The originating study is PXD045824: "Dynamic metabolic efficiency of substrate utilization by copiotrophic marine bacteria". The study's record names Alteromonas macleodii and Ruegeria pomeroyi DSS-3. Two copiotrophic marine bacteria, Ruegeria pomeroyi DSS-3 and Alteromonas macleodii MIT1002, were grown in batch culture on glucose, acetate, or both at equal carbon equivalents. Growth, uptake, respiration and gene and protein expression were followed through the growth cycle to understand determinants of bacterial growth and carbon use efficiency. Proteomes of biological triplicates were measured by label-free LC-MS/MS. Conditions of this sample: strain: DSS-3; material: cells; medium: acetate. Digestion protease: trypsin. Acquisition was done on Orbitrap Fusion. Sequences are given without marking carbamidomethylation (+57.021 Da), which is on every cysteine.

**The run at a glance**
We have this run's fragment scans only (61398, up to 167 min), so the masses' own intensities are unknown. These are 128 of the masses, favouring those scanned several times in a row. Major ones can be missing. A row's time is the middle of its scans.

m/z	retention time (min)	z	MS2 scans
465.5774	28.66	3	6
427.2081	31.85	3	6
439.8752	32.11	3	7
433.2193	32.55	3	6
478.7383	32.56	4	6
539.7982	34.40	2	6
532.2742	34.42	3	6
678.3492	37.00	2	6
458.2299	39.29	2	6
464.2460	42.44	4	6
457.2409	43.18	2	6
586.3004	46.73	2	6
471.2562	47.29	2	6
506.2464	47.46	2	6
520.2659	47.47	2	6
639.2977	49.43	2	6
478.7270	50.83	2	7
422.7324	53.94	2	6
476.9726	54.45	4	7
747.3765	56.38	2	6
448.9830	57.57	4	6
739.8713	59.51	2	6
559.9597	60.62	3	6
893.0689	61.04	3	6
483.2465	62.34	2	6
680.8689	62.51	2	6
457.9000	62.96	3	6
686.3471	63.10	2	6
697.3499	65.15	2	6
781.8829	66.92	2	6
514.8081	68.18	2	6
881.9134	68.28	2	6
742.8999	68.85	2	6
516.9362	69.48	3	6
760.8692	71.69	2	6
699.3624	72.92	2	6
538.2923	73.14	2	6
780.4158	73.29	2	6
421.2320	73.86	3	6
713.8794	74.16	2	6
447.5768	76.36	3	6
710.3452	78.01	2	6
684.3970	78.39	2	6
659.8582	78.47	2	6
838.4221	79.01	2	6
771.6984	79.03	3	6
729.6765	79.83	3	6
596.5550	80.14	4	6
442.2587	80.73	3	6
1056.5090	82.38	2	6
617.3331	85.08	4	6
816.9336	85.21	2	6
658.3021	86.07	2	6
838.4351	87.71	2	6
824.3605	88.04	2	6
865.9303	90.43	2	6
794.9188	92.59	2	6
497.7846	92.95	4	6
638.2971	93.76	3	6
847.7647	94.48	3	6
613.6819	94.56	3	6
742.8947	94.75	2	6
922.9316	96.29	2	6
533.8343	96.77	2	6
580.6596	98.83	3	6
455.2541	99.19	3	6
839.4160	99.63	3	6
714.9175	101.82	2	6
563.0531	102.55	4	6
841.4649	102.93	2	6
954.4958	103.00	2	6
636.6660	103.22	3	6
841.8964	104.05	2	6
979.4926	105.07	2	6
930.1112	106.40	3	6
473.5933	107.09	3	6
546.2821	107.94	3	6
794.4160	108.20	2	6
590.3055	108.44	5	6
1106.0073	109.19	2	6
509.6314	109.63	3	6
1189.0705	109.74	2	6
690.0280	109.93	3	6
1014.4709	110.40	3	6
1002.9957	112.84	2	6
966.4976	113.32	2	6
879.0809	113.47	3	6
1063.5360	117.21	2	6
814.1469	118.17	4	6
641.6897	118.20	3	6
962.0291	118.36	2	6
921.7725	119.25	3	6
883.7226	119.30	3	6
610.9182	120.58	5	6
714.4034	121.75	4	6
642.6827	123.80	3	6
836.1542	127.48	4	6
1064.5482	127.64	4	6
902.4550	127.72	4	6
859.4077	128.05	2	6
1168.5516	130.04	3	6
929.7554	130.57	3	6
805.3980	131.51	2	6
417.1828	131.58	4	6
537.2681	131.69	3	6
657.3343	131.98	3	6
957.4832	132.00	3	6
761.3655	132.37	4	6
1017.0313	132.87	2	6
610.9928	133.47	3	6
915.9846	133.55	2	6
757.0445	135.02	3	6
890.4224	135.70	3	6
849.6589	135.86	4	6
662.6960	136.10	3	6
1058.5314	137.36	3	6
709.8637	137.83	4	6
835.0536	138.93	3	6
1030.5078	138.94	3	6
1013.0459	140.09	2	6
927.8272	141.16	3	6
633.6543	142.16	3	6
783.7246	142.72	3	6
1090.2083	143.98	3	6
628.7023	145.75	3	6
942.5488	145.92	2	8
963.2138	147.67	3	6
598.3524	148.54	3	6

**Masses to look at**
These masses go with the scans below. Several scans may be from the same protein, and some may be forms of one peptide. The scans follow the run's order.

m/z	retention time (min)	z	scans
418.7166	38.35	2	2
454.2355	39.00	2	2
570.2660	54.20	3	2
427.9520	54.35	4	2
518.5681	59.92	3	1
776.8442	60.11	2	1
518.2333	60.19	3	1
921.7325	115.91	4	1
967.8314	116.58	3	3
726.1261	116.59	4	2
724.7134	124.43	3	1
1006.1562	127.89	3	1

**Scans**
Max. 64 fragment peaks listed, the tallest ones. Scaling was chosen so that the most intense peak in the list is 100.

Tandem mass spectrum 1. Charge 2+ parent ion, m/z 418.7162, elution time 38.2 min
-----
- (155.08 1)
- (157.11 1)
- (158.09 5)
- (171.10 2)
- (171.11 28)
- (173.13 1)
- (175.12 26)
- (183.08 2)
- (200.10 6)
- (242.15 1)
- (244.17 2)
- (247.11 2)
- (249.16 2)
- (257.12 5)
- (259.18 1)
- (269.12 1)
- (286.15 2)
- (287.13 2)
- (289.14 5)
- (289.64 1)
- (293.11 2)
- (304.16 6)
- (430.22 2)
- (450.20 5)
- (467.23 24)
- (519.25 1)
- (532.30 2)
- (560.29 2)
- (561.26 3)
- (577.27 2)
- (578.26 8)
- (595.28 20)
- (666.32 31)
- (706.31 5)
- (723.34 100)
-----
Peptide: LGAQYER (confidence 0.99)
From: Acetyltransferase, GNAT family (SPO3250, Q5LNF5)
Ions assigned: 157.11 is y1-H2O; 158.09 is y1-NH3; 171.11 is b2; 175.12 is y1; 200.10 is internal-AQ; 242.15 is b3; 257.12 is internal-GAQ; 286.15 is y2-H2O; 287.13 is y2-NH3; 289.14 is y4-H2O²⁺; 289.64 is y4-NH3²⁺; 293.11 is internal-YE; 304.16 is y2; 450.20 is y3-NH3; 467.23 is y3; 577.27 is y4-H2O; 578.26 is y4-NH3; 595.28 is y4; 666.32 is y5; 706.31 is y6-NH3; 723.34 is y6

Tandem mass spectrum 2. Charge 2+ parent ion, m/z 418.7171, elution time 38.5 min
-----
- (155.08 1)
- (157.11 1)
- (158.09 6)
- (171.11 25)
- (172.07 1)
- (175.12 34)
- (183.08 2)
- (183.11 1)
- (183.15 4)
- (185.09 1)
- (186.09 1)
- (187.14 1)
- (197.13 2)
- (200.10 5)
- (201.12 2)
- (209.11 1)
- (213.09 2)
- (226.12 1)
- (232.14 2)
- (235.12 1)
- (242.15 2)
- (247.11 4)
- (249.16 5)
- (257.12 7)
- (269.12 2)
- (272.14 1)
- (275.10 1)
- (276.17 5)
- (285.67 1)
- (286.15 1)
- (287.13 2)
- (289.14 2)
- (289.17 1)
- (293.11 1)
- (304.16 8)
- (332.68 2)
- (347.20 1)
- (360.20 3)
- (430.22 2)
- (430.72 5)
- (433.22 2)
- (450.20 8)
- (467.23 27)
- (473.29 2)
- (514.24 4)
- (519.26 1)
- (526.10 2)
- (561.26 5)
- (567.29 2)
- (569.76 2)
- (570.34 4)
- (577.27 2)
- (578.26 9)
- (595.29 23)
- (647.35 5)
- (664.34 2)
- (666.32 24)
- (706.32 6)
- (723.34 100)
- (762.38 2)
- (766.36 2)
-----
The same precursor as scan 1 and at about the same time. The peaks in common include that scan's b2, b3, y1, y2, y3, y4, y5 and y6.
Peptide: LGAQYER (confidence 0.99)
From: Acetyltransferase, GNAT family (SPO3250, Q5LNF5)
Ions assigned: 157.11 is y1-H2O; 158.09 is y1-NH3; 171.11 is b2; 175.12 is y1; 200.10 is internal-AQ; 242.15 is b3; 257.12 is internal-GAQ; 286.15 is y2-H2O; 287.13 is y2-NH3; 289.14 is y4-H2O²⁺; 293.11 is internal-YE; 304.16 is y2; 450.20 is y3-NH3; 467.23 is y3; 577.27 is y4-H2O; 578.26 is y4-NH3; 595.29 is y4; 666.32 is y5; 706.32 is y6-NH3; 723.34 is y6

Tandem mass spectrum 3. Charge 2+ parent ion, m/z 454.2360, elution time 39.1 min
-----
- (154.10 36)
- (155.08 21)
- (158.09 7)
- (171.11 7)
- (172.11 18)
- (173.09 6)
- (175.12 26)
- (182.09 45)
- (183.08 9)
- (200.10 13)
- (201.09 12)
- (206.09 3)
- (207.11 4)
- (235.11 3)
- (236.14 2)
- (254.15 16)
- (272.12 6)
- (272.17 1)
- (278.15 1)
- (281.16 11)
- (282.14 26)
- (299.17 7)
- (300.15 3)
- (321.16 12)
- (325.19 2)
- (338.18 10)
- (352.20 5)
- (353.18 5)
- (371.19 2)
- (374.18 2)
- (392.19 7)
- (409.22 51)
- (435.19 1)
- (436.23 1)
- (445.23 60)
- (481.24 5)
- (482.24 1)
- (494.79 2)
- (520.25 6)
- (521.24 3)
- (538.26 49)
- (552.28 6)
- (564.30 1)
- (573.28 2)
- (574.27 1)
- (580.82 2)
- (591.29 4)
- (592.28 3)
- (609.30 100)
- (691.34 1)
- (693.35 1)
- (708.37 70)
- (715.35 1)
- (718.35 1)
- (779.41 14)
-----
Peptide: QAVAEAYR (confidence 0.99)
From: Phosphoribosylformylglycinamidine synthase subunit PurL (purL, Q5LS98)
Ions assigned: 158.09 is y1-NH3; 171.11 is internal-AV; 172.11 is a2; 173.09 is internal-AE-CO; 175.12 is y1; 182.09 is b2-H2O; 183.08 is b2-NH3; 200.10 is b2; 201.09 is internal-AE; 207.11 is internal-AY-CO; 235.11 is internal-AY; 272.12 is internal-AEA; 281.16 is b3-H2O; 282.14 is b3-NH3; 299.17 is b3; 300.15 is internal-VAE; 321.16 is y2-NH3; 338.18 is y2; 352.20 is b4-H2O; 353.18 is b4-NH3; 371.19 is internal-AVAE; 392.19 is y3-NH3; 409.22 is y3; 435.19 is internal-AEAY; 445.23 is prec-H2O²⁺; 481.24 is b5-H2O; 520.25 is y4-H2O; 538.26 is y4; 552.28 is b6-H2O; 591.29 is y5-H2O; 592.28 is y5-NH3; 609.30 is y5; 691.34 is y6-NH3; 708.37 is y6; 715.35 is b7-H2O; 779.41 is y7

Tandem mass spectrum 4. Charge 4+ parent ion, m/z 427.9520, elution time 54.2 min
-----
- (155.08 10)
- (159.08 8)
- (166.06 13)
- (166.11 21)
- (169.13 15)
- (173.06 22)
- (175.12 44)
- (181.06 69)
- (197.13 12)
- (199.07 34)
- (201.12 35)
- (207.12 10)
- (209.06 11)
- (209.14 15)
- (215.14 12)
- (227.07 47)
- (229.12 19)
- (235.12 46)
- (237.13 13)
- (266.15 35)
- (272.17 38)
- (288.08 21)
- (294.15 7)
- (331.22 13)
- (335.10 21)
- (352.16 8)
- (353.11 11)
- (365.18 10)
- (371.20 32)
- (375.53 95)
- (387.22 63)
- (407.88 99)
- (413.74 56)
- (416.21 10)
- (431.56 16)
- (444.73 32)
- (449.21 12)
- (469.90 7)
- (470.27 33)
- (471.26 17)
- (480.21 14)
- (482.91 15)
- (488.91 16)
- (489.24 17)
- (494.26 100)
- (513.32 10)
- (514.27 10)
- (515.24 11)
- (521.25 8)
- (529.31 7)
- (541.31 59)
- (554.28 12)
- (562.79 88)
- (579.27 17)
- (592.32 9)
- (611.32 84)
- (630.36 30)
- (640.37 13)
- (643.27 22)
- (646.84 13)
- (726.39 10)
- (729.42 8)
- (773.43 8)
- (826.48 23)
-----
Peptide: EDGDAPHVDLEAERR (confidence 0.99)
From: Phosphoribosylformylglycinamidine synthase subunit PurL (purL, Q5LS98)
Ions assigned: 166.11 is y2²⁺; 173.06 is internal-DG; 175.12 is y1; 207.12 is internal-PH-CO; 209.14 is internal-HV-CO; 227.07 is b2-H2O; 235.12 is internal-PH; 237.13 is internal-HV; 266.15 is y4²⁺; 288.08 is internal-DGD; 331.22 is y2; 352.16 is internal-HVD; 375.53 is y9³⁺; 387.22 is y6²⁺; 407.88 is y10³⁺; 431.56 is y11³⁺; 444.73 is y7²⁺; 449.21 is internal-PHVD; 469.90 is y12³⁺; 488.91 is y13³⁺; 489.24 is y13³⁺+i; 494.26 is y8²⁺; 514.27 is y4-NH3; 554.28 is y9-NH3²⁺; 562.79 is y9²⁺; 611.32 is y10²⁺; 646.84 is y11²⁺; 773.43 is y6
Probable co-eluting peptide: VEIDPVTKEPR/3 at m/z 428.24, with 229.12 is b2; 272.17 is y2; 529.31 is y4; 630.36 is y5; 729.42 is y6; 826.48 is y7

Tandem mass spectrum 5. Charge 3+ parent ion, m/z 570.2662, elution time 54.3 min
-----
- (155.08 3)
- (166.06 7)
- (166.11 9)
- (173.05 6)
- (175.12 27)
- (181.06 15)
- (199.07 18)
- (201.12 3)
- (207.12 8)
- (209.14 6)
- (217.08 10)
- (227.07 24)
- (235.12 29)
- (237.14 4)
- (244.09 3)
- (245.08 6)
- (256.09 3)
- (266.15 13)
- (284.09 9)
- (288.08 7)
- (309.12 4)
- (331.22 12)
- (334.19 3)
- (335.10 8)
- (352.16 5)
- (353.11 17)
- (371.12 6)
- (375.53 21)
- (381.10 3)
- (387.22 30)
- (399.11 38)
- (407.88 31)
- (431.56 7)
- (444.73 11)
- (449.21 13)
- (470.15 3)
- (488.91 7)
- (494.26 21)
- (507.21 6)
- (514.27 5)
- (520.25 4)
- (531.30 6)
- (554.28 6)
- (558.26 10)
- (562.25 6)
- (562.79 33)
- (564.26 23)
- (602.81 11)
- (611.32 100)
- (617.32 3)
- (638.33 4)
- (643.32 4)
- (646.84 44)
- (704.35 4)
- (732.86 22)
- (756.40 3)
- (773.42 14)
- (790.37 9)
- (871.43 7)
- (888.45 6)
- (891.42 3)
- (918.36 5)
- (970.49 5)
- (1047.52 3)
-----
Same neutral mass as scan 4, in a different charge state and at about the same time. Recurring here: that scan's y6, y6²⁺, y7²⁺, y8²⁺, y9²⁺, y10²⁺, y11²⁺ and y13³⁺.
Peptide: EDGDAPHVDLEAERR (confidence 0.99)
From: Phosphoribosylformylglycinamidine synthase subunit PurL (purL, Q5LS98)
Ions assigned: 166.11 is y2²⁺; 173.05 is internal-DG; 175.12 is y1; 207.12 is internal-PH-CO; 209.14 is internal-HV-CO; 217.08 is a2; 227.07 is b2-H2O; 235.12 is internal-PH; 237.14 is internal-HV; 244.09 is internal-GDA; 245.08 is b2; 266.15 is y4²⁺; 284.09 is b3-H2O; 288.08 is internal-DGD; 331.22 is y2; 334.19 is internal-PHV; 352.16 is internal-HVD; 387.22 is y6²⁺; 399.11 is b4-H2O; 444.73 is y7²⁺; 449.21 is internal-PHVD; 470.15 is b5-H2O; 488.91 is y13³⁺; 494.26 is y8²⁺; 514.27 is y4-NH3; 531.30 is y4; 554.28 is y9-NH3²⁺; 562.79 is y9²⁺; 564.26 is prec-H2O³⁺; 602.81 is y10-NH3²⁺; 611.32 is y10²⁺; 638.33 is y11-NH3²⁺; 643.32 is y5-NH3; 646.84 is y11²⁺; 704.35 is y12²⁺; 732.86 is y13²⁺; 756.40 is y6-NH3; 773.42 is y6; 790.37 is y14²⁺; 871.43 is y7-NH3; 888.45 is y7; 918.36 is b9-H2O; 970.49 is y8-NH3

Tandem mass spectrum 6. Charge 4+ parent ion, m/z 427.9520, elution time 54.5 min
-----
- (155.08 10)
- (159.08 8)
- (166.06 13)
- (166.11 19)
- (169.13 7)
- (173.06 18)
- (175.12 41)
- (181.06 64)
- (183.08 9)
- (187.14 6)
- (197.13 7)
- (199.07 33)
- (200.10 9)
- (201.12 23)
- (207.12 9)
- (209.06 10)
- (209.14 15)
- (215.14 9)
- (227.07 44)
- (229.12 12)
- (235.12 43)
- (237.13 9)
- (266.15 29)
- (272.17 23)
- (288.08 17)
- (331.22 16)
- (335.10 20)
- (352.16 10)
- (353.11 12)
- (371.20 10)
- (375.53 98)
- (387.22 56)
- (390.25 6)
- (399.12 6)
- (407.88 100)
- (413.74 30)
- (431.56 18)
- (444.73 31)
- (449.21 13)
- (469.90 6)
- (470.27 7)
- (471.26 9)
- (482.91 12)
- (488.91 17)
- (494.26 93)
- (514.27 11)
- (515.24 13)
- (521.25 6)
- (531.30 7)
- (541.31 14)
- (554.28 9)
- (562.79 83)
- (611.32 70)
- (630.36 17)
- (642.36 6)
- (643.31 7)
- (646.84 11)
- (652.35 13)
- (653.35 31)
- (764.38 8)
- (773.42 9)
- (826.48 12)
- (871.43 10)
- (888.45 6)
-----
The same precursor as scan 4 and at about the same time. The peaks in common include that scan's y9²⁺, y9³⁺, y10²⁺, y10³⁺, y11²⁺, y11³⁺, y12³⁺ and y13³⁺.
Peptide: EDGDAPHVDLEAERR (confidence 0.99)
From: Phosphoribosylformylglycinamidine synthase subunit PurL (purL, Q5LS98)
Ions assigned: 166.11 is y2²⁺; 173.06 is internal-DG; 175.12 is y1; 201.12 is internal-DL-CO; 207.12 is internal-PH-CO; 209.14 is internal-HV-CO; 227.07 is b2-H2O; 229.12 is internal-DL; 235.12 is internal-PH; 237.13 is internal-HV; 266.15 is y4²⁺; 288.08 is internal-DGD; 331.22 is y2; 352.16 is internal-HVD; 375.53 is y9³⁺; 387.22 is y6²⁺; 399.12 is b4-H2O; 407.88 is y10³⁺; 431.56 is y11³⁺; 444.73 is y7²⁺; 449.21 is internal-PHVD; 469.90 is y12³⁺; 488.91 is y13³⁺; 494.26 is y8²⁺; 514.27 is y4-NH3; 531.30 is y4; 554.28 is y9-NH3²⁺; 562.79 is y9²⁺; 611.32 is y10²⁺; 643.31 is y5-NH3; 646.84 is y11²⁺; 773.42 is y6; 871.43 is y7-NH3; 888.45 is y7

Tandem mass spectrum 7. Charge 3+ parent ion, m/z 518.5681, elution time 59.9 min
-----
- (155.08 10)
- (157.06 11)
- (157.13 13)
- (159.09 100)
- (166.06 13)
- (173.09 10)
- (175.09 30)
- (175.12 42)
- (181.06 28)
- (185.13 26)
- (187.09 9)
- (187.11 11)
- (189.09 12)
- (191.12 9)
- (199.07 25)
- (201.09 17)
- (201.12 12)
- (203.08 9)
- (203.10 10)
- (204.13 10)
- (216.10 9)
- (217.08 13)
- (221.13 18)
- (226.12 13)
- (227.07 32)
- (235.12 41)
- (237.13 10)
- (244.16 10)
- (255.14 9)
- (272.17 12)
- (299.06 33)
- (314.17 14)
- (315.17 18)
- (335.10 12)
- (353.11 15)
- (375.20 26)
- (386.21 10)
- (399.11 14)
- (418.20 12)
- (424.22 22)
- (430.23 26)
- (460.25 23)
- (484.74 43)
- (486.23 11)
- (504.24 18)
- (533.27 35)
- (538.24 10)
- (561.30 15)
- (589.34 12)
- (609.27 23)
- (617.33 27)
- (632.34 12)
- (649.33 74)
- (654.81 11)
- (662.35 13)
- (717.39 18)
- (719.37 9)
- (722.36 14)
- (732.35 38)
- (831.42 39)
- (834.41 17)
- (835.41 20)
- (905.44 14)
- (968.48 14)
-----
Peptide: EDGDAPHVDLEAER isolated at M+1 (confidence 0.99)
From: Phosphoribosylformylglycinamidine synthase subunit PurL (purL, Q5LS98)
Ions assigned: 175.12 is y1; 217.08 is a2; 227.07 is b2-H2O; 314.17 is internal-LEA; 375.20 is y3; 399.11 is b4-H2O; 484.74 is y8²⁺; 486.23 is y4-H2O; 504.24 is y4; 533.27 is y9²⁺; 617.33 is y5; 654.81 is y12²⁺; 732.35 is y6; 831.42 is y7; 968.48 is y8

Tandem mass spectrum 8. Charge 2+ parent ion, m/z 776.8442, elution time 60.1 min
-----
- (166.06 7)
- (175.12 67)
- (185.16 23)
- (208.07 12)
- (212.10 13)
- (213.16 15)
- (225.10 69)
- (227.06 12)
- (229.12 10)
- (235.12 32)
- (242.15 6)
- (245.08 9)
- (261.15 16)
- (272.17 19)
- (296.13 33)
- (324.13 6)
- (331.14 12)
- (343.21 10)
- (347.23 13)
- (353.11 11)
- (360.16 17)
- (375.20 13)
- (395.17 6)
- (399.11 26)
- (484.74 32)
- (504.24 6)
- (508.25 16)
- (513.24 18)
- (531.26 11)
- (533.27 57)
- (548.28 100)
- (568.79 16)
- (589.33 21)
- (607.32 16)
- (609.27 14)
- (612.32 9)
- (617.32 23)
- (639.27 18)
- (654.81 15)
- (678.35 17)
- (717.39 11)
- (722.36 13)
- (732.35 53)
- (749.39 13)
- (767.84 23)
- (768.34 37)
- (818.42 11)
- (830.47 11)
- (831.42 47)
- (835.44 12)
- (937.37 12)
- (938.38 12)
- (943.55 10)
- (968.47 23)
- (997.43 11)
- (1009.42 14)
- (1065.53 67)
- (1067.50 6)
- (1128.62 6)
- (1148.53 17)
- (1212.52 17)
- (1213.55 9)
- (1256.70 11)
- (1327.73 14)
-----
Against scan 5, the neutral mass is about 156.10 Da lighter. The peaks in common include that scan's b2 and y1. Moved by the same mass, divided by the ion's charge: that scan's y4 to 375.20 (y3 here), y6 to 617.32 (y5 here), y7 to 732.35 (y6 here), y9²⁺ to 484.74 (y8²⁺ here), y10²⁺ to 533.27 (y9²⁺ here).
Peptide: EDGDAPHVDLEAER (confidence 0.99)
From: Phosphoribosylformylglycinamidine synthase subunit PurL (purL, Q5LS98)
Ions assigned: 175.12 is y1; 227.06 is b2-H2O; 229.12 is internal-DL; 235.12 is internal-PH; 245.08 is b2; 375.20 is y3; 399.11 is b4-H2O; 484.74 is y8²⁺; 504.24 is y4; 533.27 is y9²⁺; 568.79 is y10²⁺; 617.32 is y5; 654.81 is y12²⁺; 732.35 is y6; 767.84 is prec-H2O²⁺; 768.34 is prec-NH3²⁺; 831.42 is y7; 968.47 is y8; 1065.53 is y9
Probable co-eluting peptide: SHAQNALIQSQLGGK/2 at m/z 776.42, with 225.10 is b2; 261.15 is y3; 296.13 is b3; 589.33 is y6; 609.27 is b6; 717.39 is y7; 722.36 is b7; 830.47 is y8; 835.44 is b8; 943.55 is y9; 1256.70 is y12; 1327.73 is y13

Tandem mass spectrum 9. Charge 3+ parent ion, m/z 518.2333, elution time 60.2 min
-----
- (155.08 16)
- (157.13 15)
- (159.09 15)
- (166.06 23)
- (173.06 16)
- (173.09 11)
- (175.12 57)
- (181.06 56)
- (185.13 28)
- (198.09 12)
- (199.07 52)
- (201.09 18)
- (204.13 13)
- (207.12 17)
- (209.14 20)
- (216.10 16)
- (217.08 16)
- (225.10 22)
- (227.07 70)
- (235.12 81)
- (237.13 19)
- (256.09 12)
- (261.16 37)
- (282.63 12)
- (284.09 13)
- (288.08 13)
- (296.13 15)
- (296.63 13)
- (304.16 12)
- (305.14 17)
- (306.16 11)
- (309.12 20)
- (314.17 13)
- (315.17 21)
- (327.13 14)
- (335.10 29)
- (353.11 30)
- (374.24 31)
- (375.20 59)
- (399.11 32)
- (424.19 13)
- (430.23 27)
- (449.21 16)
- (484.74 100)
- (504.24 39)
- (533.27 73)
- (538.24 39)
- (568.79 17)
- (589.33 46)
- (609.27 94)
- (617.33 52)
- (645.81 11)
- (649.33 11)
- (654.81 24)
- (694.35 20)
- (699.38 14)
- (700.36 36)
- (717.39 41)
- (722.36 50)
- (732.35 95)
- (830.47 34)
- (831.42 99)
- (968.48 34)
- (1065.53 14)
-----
The same neutral mass as scan 8, in a different charge state and at about the same time. The peaks in common include scan 8's y6, y7, y8, y8²⁺, y9, y9²⁺, y10²⁺ and y12²⁺.
Peptide: EDGDAPHVDLEAER (confidence 0.99)
From: Phosphoribosylformylglycinamidine synthase subunit PurL (purL, Q5LS98)
Ions assigned: 173.06 is internal-DG; 173.09 is internal-EA-CO; 175.12 is y1; 201.09 is internal-EA; 207.12 is internal-PH-CO; 209.14 is internal-HV-CO; 217.08 is a2; 227.07 is b2-H2O; 235.12 is internal-PH; 237.13 is internal-HV; 284.09 is b3-H2O; 288.08 is internal-DGD; 304.16 is y2; 306.16 is internal-APH; 375.20 is y3; 399.11 is b4-H2O; 449.21 is internal-PHVD; 484.74 is y8²⁺; 504.24 is y4; 533.27 is y9²⁺; 568.79 is y10²⁺; 617.33 is y5; 645.81 is y12-H2O²⁺; 654.81 is y12²⁺; 732.35 is y6; 831.42 is y7; 968.48 is y8; 1065.53 is y9
Probable co-eluting peptide: SHAQNALIQSQLGGK/3 at m/z 517.95, with 204.13 is y2; 225.10 is b2; 261.16 is y3; 296.13 is b3; 374.24 is y4; 424.19 is b4; 538.24 is b5; 589.33 is y6; 609.27 is b6; 717.39 is y7; 722.36 is b7; 830.47 is y8

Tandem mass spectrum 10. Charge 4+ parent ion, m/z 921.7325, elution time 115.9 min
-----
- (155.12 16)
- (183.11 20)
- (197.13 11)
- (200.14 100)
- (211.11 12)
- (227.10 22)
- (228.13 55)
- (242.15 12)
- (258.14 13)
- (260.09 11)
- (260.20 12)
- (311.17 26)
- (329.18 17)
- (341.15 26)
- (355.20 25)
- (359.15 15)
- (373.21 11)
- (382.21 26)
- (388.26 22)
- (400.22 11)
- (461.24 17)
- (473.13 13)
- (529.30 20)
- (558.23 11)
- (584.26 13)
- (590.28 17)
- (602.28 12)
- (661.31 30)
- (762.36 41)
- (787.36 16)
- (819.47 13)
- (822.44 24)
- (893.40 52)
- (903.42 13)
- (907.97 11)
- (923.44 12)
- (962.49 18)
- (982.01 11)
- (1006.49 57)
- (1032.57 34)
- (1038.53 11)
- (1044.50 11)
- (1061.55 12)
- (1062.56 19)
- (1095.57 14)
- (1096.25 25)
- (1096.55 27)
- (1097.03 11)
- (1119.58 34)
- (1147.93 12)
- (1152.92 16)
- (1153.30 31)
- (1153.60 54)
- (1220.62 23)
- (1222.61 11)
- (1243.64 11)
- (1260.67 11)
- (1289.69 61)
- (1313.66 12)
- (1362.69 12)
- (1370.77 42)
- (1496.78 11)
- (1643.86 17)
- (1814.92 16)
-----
Peptide: NLTAVGARPLATTDNLNFGNPEKPEIMGQFVGAIK (confidence 0.90)
From: Phosphoribosylformylglycinamidine synthase subunit PurL (purL, Q5LS98)
Ions assigned: 200.14 is a2; 211.11 is b2-NH3; 228.13 is b2; 242.15 is internal-GAI; 260.20 is y2; 311.17 is b3-H2O; 329.18 is b3; 341.15 is internal-NPE; 355.20 is internal-PEK; 382.21 is b4-H2O; 388.26 is y4; 400.22 is b4; 819.47 is y8; 822.44 is y15²⁺; 907.97 is y17²⁺; 1038.53 is y19²⁺; 1062.56 is y30³⁺; 1095.57 is y31³⁺; 1152.92 is y33³⁺; 1289.69 is y12; 1643.86 is y15; 1814.92 is y17

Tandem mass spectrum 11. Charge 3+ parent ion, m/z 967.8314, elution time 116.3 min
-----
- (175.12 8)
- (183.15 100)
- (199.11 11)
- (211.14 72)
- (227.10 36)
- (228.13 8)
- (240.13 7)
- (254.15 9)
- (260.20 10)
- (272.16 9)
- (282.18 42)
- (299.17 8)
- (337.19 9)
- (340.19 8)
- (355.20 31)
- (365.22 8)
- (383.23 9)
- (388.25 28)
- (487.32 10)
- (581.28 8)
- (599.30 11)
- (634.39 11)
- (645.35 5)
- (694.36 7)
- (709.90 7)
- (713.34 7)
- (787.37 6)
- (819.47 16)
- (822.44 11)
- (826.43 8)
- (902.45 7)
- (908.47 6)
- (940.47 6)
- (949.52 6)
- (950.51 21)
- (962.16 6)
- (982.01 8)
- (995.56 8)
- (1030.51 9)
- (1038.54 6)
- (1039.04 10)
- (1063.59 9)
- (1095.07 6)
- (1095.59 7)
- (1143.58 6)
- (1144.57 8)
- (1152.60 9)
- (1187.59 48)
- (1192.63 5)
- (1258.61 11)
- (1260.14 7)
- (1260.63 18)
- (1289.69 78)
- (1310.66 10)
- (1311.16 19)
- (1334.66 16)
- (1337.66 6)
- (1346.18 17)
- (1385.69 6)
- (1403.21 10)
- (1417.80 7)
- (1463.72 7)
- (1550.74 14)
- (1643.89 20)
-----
Against scan 10, the neutral mass is about 782.43 Da lighter. Shared peaks include scan 10's y2, y4, y8, y12, y15, y15²⁺ and y19²⁺.
Peptide: PLATTDNLNFGNPEKPEIMGQFVGAIK (confidence 0.99)
From: Phosphoribosylformylglycinamidine synthase subunit PurL (purL, Q5LS98)
Ions assigned: 183.15 is a2; 199.11 is internal-PE-CO; 211.14 is b2; 227.10 is internal-PE; 228.13 is internal-NL; 260.20 is y2; 282.18 is b3; 337.19 is internal-PEK-H2O; 340.19 is internal-PEI; 355.20 is internal-PEK; 365.22 is b4-H2O; 383.23 is b4; 388.25 is y4; 487.32 is y5; 599.30 is b6; 634.39 is y6; 645.35 is y12²⁺; 713.34 is b7; 819.47 is y8; 822.44 is y15²⁺; 826.43 is b8; 940.47 is b9; 950.51 is y9; 962.16 is prec-NH3³⁺; 1038.54 is y19²⁺; 1039.04 is y19²⁺+i; 1063.59 is y10; 1095.07 is y20²⁺; 1143.58 is y21-NH3²⁺; 1144.57 is b11; 1192.63 is y11; 1258.61 is b12; 1260.14 is y23²⁺; 1260.63 is y23²⁺+i; 1289.69 is y12; 1310.66 is y24²⁺; 1311.16 is y24²⁺+i; 1337.66 is b13-H2O; 1346.18 is y25²⁺; 1417.80 is y13; 1643.89 is y15

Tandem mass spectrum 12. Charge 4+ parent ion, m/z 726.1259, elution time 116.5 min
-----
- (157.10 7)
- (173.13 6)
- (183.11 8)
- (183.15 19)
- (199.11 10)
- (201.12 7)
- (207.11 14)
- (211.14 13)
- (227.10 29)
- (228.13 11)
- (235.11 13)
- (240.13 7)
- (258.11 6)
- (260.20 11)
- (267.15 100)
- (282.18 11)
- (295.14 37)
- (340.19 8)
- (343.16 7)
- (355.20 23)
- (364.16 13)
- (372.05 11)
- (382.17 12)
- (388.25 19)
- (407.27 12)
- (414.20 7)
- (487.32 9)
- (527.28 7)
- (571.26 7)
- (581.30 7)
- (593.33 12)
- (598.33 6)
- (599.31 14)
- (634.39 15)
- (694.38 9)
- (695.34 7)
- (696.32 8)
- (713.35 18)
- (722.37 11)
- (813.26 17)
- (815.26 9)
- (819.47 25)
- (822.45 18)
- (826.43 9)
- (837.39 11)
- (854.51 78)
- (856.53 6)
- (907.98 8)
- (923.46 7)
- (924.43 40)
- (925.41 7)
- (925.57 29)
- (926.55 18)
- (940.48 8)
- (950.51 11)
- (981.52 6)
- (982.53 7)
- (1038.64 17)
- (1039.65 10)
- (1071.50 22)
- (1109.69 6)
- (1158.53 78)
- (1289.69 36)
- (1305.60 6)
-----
Same neutral mass as scan 11, in a different charge state and at about the same time. Shared peaks include that scan's y2, y4, y5, y6, y8, y9, y12 and y15²⁺.
Peptide: PLATTDNLNFGNPEKPEIMGQFVGAIK (confidence 0.99)
From: Phosphoribosylformylglycinamidine synthase subunit PurL (purL, Q5LS98)
Ions assigned: 183.15 is a2; 211.14 is b2; 228.13 is internal-VGA; 260.20 is y2; 282.18 is b3; 340.19 is internal-PEI; 343.16 is internal-DNL; 355.20 is internal-PEK; 388.25 is y4; 487.32 is y5; 581.30 is b6-H2O; 599.31 is b6; 634.39 is y6; 694.38 is internal-PEKPEI; 695.34 is b7-H2O; 696.32 is b7-NH3; 713.35 is b7; 819.47 is y8; 822.45 is y15²⁺; 826.43 is b8; 907.98 is y17²⁺; 940.48 is b9; 950.51 is y9; 981.52 is y18²⁺; 1289.69 is y12

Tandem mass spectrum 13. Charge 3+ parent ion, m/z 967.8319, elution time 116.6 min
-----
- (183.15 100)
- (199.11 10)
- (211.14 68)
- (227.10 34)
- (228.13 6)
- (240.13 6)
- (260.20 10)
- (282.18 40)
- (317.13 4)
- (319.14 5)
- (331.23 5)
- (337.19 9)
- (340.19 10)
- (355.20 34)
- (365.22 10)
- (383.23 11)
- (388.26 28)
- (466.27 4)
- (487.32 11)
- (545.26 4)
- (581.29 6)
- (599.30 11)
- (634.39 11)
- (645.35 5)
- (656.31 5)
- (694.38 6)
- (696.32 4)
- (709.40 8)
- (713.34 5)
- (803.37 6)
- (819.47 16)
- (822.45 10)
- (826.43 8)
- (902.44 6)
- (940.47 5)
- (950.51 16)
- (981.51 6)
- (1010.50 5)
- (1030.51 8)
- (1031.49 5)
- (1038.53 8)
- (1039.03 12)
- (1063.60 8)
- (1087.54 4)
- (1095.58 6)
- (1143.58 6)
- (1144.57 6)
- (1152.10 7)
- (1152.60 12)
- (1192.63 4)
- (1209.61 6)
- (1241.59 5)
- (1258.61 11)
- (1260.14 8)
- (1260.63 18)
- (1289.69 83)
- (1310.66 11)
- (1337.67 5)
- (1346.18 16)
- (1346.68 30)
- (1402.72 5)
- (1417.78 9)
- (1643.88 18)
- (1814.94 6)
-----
The same neutral mass as scan 12, in a different charge state and at about the same time. Shared peaks include scan 12's y4, y5, y6, y8, y9, y12, y15²⁺ and y18²⁺.
Peptide: PLATTDNLNFGNPEKPEIMGQFVGAIK (confidence 0.99)
From: Phosphoribosylformylglycinamidine synthase subunit PurL (purL, Q5LS98)
Ions assigned: 183.15 is a2; 199.11 is internal-PE-CO; 211.14 is b2; 227.10 is internal-PE; 228.13 is internal-NL; 260.20 is y2; 282.18 is b3; 317.13 is internal-MGQ; 319.14 is internal-NFG; 331.23 is y3; 337.19 is internal-PEK-H2O; 340.19 is internal-PEI; 355.20 is internal-PEK; 365.22 is b4-H2O; 383.23 is b4; 388.26 is y4; 466.27 is b5-H2O; 487.32 is y5; 581.29 is b6-H2O; 599.30 is b6; 634.39 is y6; 645.35 is y12²⁺; 656.31 is internal-PEIMGQ; 694.38 is internal-PEKPEI; 696.32 is b7-NH3; 709.40 is y13²⁺; 713.34 is b7; 819.47 is y8; 822.45 is y15²⁺; 826.43 is b8; 940.47 is b9; 950.51 is y9; 981.51 is y18²⁺; 1038.53 is y19²⁺; 1039.03 is y19²⁺+i; 1063.60 is y10; 1087.54 is b10; 1143.58 is y21-NH3²⁺; 1152.10 is y21²⁺; 1152.60 is y21²⁺+i; 1192.63 is y11; 1209.61 is y22²⁺; 1241.59 is b12-NH3; 1258.61 is b12; 1260.14 is y23²⁺; 1289.69 is y12; 1310.66 is y24²⁺; 1346.18 is y25²⁺; 1346.68 is y25²⁺+i; 1402.72 is y26²⁺; 1417.78 is y13; 1643.88 is y15; 1814.94 is y17

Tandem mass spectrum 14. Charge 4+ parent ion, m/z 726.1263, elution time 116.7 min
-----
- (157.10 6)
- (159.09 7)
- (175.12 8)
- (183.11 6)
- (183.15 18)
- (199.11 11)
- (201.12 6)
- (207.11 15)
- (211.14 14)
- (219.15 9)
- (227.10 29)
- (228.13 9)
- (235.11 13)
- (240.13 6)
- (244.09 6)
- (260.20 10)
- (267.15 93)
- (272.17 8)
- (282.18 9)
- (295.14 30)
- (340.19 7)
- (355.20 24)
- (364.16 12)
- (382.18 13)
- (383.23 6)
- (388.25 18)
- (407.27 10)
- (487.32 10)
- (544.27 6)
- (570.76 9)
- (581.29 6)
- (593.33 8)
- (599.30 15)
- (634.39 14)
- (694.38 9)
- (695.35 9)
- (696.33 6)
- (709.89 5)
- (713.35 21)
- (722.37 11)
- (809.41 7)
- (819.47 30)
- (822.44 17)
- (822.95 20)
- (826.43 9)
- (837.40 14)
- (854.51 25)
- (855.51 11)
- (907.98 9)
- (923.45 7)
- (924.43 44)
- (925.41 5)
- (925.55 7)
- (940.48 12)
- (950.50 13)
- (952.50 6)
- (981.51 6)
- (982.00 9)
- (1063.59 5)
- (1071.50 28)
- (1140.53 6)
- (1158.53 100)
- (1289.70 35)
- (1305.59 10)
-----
The same precursor as scan 12 and at about the same time. The peaks in common include that scan's y5, y6, y8, y9, y12, y15²⁺, y17²⁺ and y18²⁺.
Peptide: PLATTDNLNFGNPEKPEIMGQFVGAIK (confidence 0.99)
From: Phosphoribosylformylglycinamidine synthase subunit PurL (purL, Q5LS98)
Ions assigned: 183.15 is a2; 211.14 is b2; 228.13 is internal-VGA; 260.20 is y2; 282.18 is b3; 340.19 is internal-PEI; 355.20 is internal-PEK; 383.23 is b4; 388.25 is y4; 487.32 is y5; 581.29 is b6-H2O; 599.30 is b6; 634.39 is y6; 694.38 is internal-PEKPEI; 713.35 is b7; 809.41 is b8-NH3; 819.47 is y8; 822.44 is y15²⁺; 822.95 is y15²⁺+i; 826.43 is b8; 907.98 is y17²⁺; 923.45 is b9-NH3; 940.48 is b9; 950.50 is y9; 981.51 is y18²⁺; 982.00 is y18²⁺+i; 1063.59 is y10; 1289.70 is y12

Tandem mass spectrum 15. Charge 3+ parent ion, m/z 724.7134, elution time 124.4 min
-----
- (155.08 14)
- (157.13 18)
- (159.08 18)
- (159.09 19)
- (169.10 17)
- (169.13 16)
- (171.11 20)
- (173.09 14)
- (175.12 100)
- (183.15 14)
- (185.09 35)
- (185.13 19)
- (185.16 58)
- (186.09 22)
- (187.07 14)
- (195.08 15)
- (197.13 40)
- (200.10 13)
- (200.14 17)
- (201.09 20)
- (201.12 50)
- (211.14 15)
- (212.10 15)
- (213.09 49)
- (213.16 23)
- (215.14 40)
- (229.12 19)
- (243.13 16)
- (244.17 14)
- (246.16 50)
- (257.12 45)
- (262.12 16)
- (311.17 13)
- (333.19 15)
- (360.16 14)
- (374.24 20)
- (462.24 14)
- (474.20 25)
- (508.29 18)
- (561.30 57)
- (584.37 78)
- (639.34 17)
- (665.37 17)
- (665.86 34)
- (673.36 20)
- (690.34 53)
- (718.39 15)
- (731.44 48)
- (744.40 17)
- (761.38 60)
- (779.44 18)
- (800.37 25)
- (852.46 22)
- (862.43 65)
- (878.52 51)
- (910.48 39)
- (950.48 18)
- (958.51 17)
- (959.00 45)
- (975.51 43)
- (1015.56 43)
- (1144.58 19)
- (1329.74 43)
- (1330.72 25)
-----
Peptide: AANPDFNITNVHFFPLGGIK (confidence 0.90)
From: MetFprotein-like protein (SPO1862, Q5LSA6)
Ions assigned: 244.17 is y5²⁺; 257.12 is b3; 360.16 is internal-PDF; 374.24 is y4; 474.20 is internal-NPDF; 508.29 is y9²⁺; 584.37 is y6; 639.34 is y17³⁺; 665.37 is y12²⁺; 731.44 is y7; 852.46 is y15²⁺; 878.52 is y8; 958.51 is y17²⁺; 1015.56 is y9; 1329.74 is y12

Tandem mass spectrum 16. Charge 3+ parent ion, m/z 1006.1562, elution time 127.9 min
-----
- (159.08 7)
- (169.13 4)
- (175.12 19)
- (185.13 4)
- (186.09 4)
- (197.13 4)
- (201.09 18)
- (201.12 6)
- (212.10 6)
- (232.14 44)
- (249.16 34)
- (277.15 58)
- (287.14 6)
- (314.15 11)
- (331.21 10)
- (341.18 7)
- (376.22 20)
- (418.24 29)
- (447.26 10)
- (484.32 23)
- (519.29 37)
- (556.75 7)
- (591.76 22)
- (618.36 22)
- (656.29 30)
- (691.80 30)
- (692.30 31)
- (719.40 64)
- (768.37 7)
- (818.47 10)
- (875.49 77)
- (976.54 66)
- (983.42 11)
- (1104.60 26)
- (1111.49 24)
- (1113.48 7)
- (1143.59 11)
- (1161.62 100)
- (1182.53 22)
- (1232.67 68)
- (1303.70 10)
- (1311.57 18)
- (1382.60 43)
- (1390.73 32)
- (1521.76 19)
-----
Peptide: YLVACNFDQAEALMSAAGQTGVTVTSVGR (confidence 0.99)
From: Phosphoribosylformylglycinamidine synthase subunit PurL (purL, Q5LS98)
Ions assigned: 159.08 is internal-SA; 175.12 is y1; 185.13 is internal-AL; 186.09 is internal-GQ; 201.09 is internal-AE; 201.12 is internal-VT; 232.14 is y2; 249.16 is a2; 277.15 is b2; 287.14 is internal-GQT; 331.21 is y3; 376.22 is b3; 418.24 is y4; 447.26 is b4; 519.29 is y5; 618.36 is y6; 719.40 is y7; 818.47 is y8; 875.49 is y9; 976.54 is y10; 983.42 is b8; 1104.60 is y11; 1111.49 is b9; 1161.62 is y12; 1182.53 is b10; 1232.67 is y13; 1303.70 is y14; 1311.57 is b11; 1382.60 is b12; 1390.73 is y15; 1521.76 is y16

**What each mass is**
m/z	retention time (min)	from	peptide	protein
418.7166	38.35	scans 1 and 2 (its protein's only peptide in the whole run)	LGAQYER	Acetyltransferase, GNAT family (Q5LNF5) (rests on one peptide)
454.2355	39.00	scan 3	QAVAEAYR	purL
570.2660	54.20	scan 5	EDGDAPHVDLEAERR	purL
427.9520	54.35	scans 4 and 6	EDGDAPHVDLEAERR	purL
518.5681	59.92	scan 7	EDGDAPHVDLEAER isolated at M+1	purL
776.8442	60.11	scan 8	EDGDAPHVDLEAER	purL
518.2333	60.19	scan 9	EDGDAPHVDLEAER	purL
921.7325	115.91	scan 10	NLTAVGARPLATTDNLNFGNPEKPEIMGQFVGAIK	purL
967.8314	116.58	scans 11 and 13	PLATTDNLNFGNPEKPEIMGQFVGAIK	purL
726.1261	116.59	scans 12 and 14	PLATTDNLNFGNPEKPEIMGQFVGAIK	purL
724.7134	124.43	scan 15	AANPDFNITNVHFFPLGGIK	MetFprotein-like protein (Q5LSA6)
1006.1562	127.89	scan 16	YLVACNFDQAEALMSAAGQTGVTVTSVGR	purL

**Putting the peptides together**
- Scans 3, 4, 5, 6, 7, 8, 9, 10, 11, 12, 13, 14 and 16: 6 peptides of Phosphoribosylformylglycinamidine synthase subunit PurL (purL, Q5LS98). These scans cover residues 467-509, 590-604 and 660-688 of its 719 residues.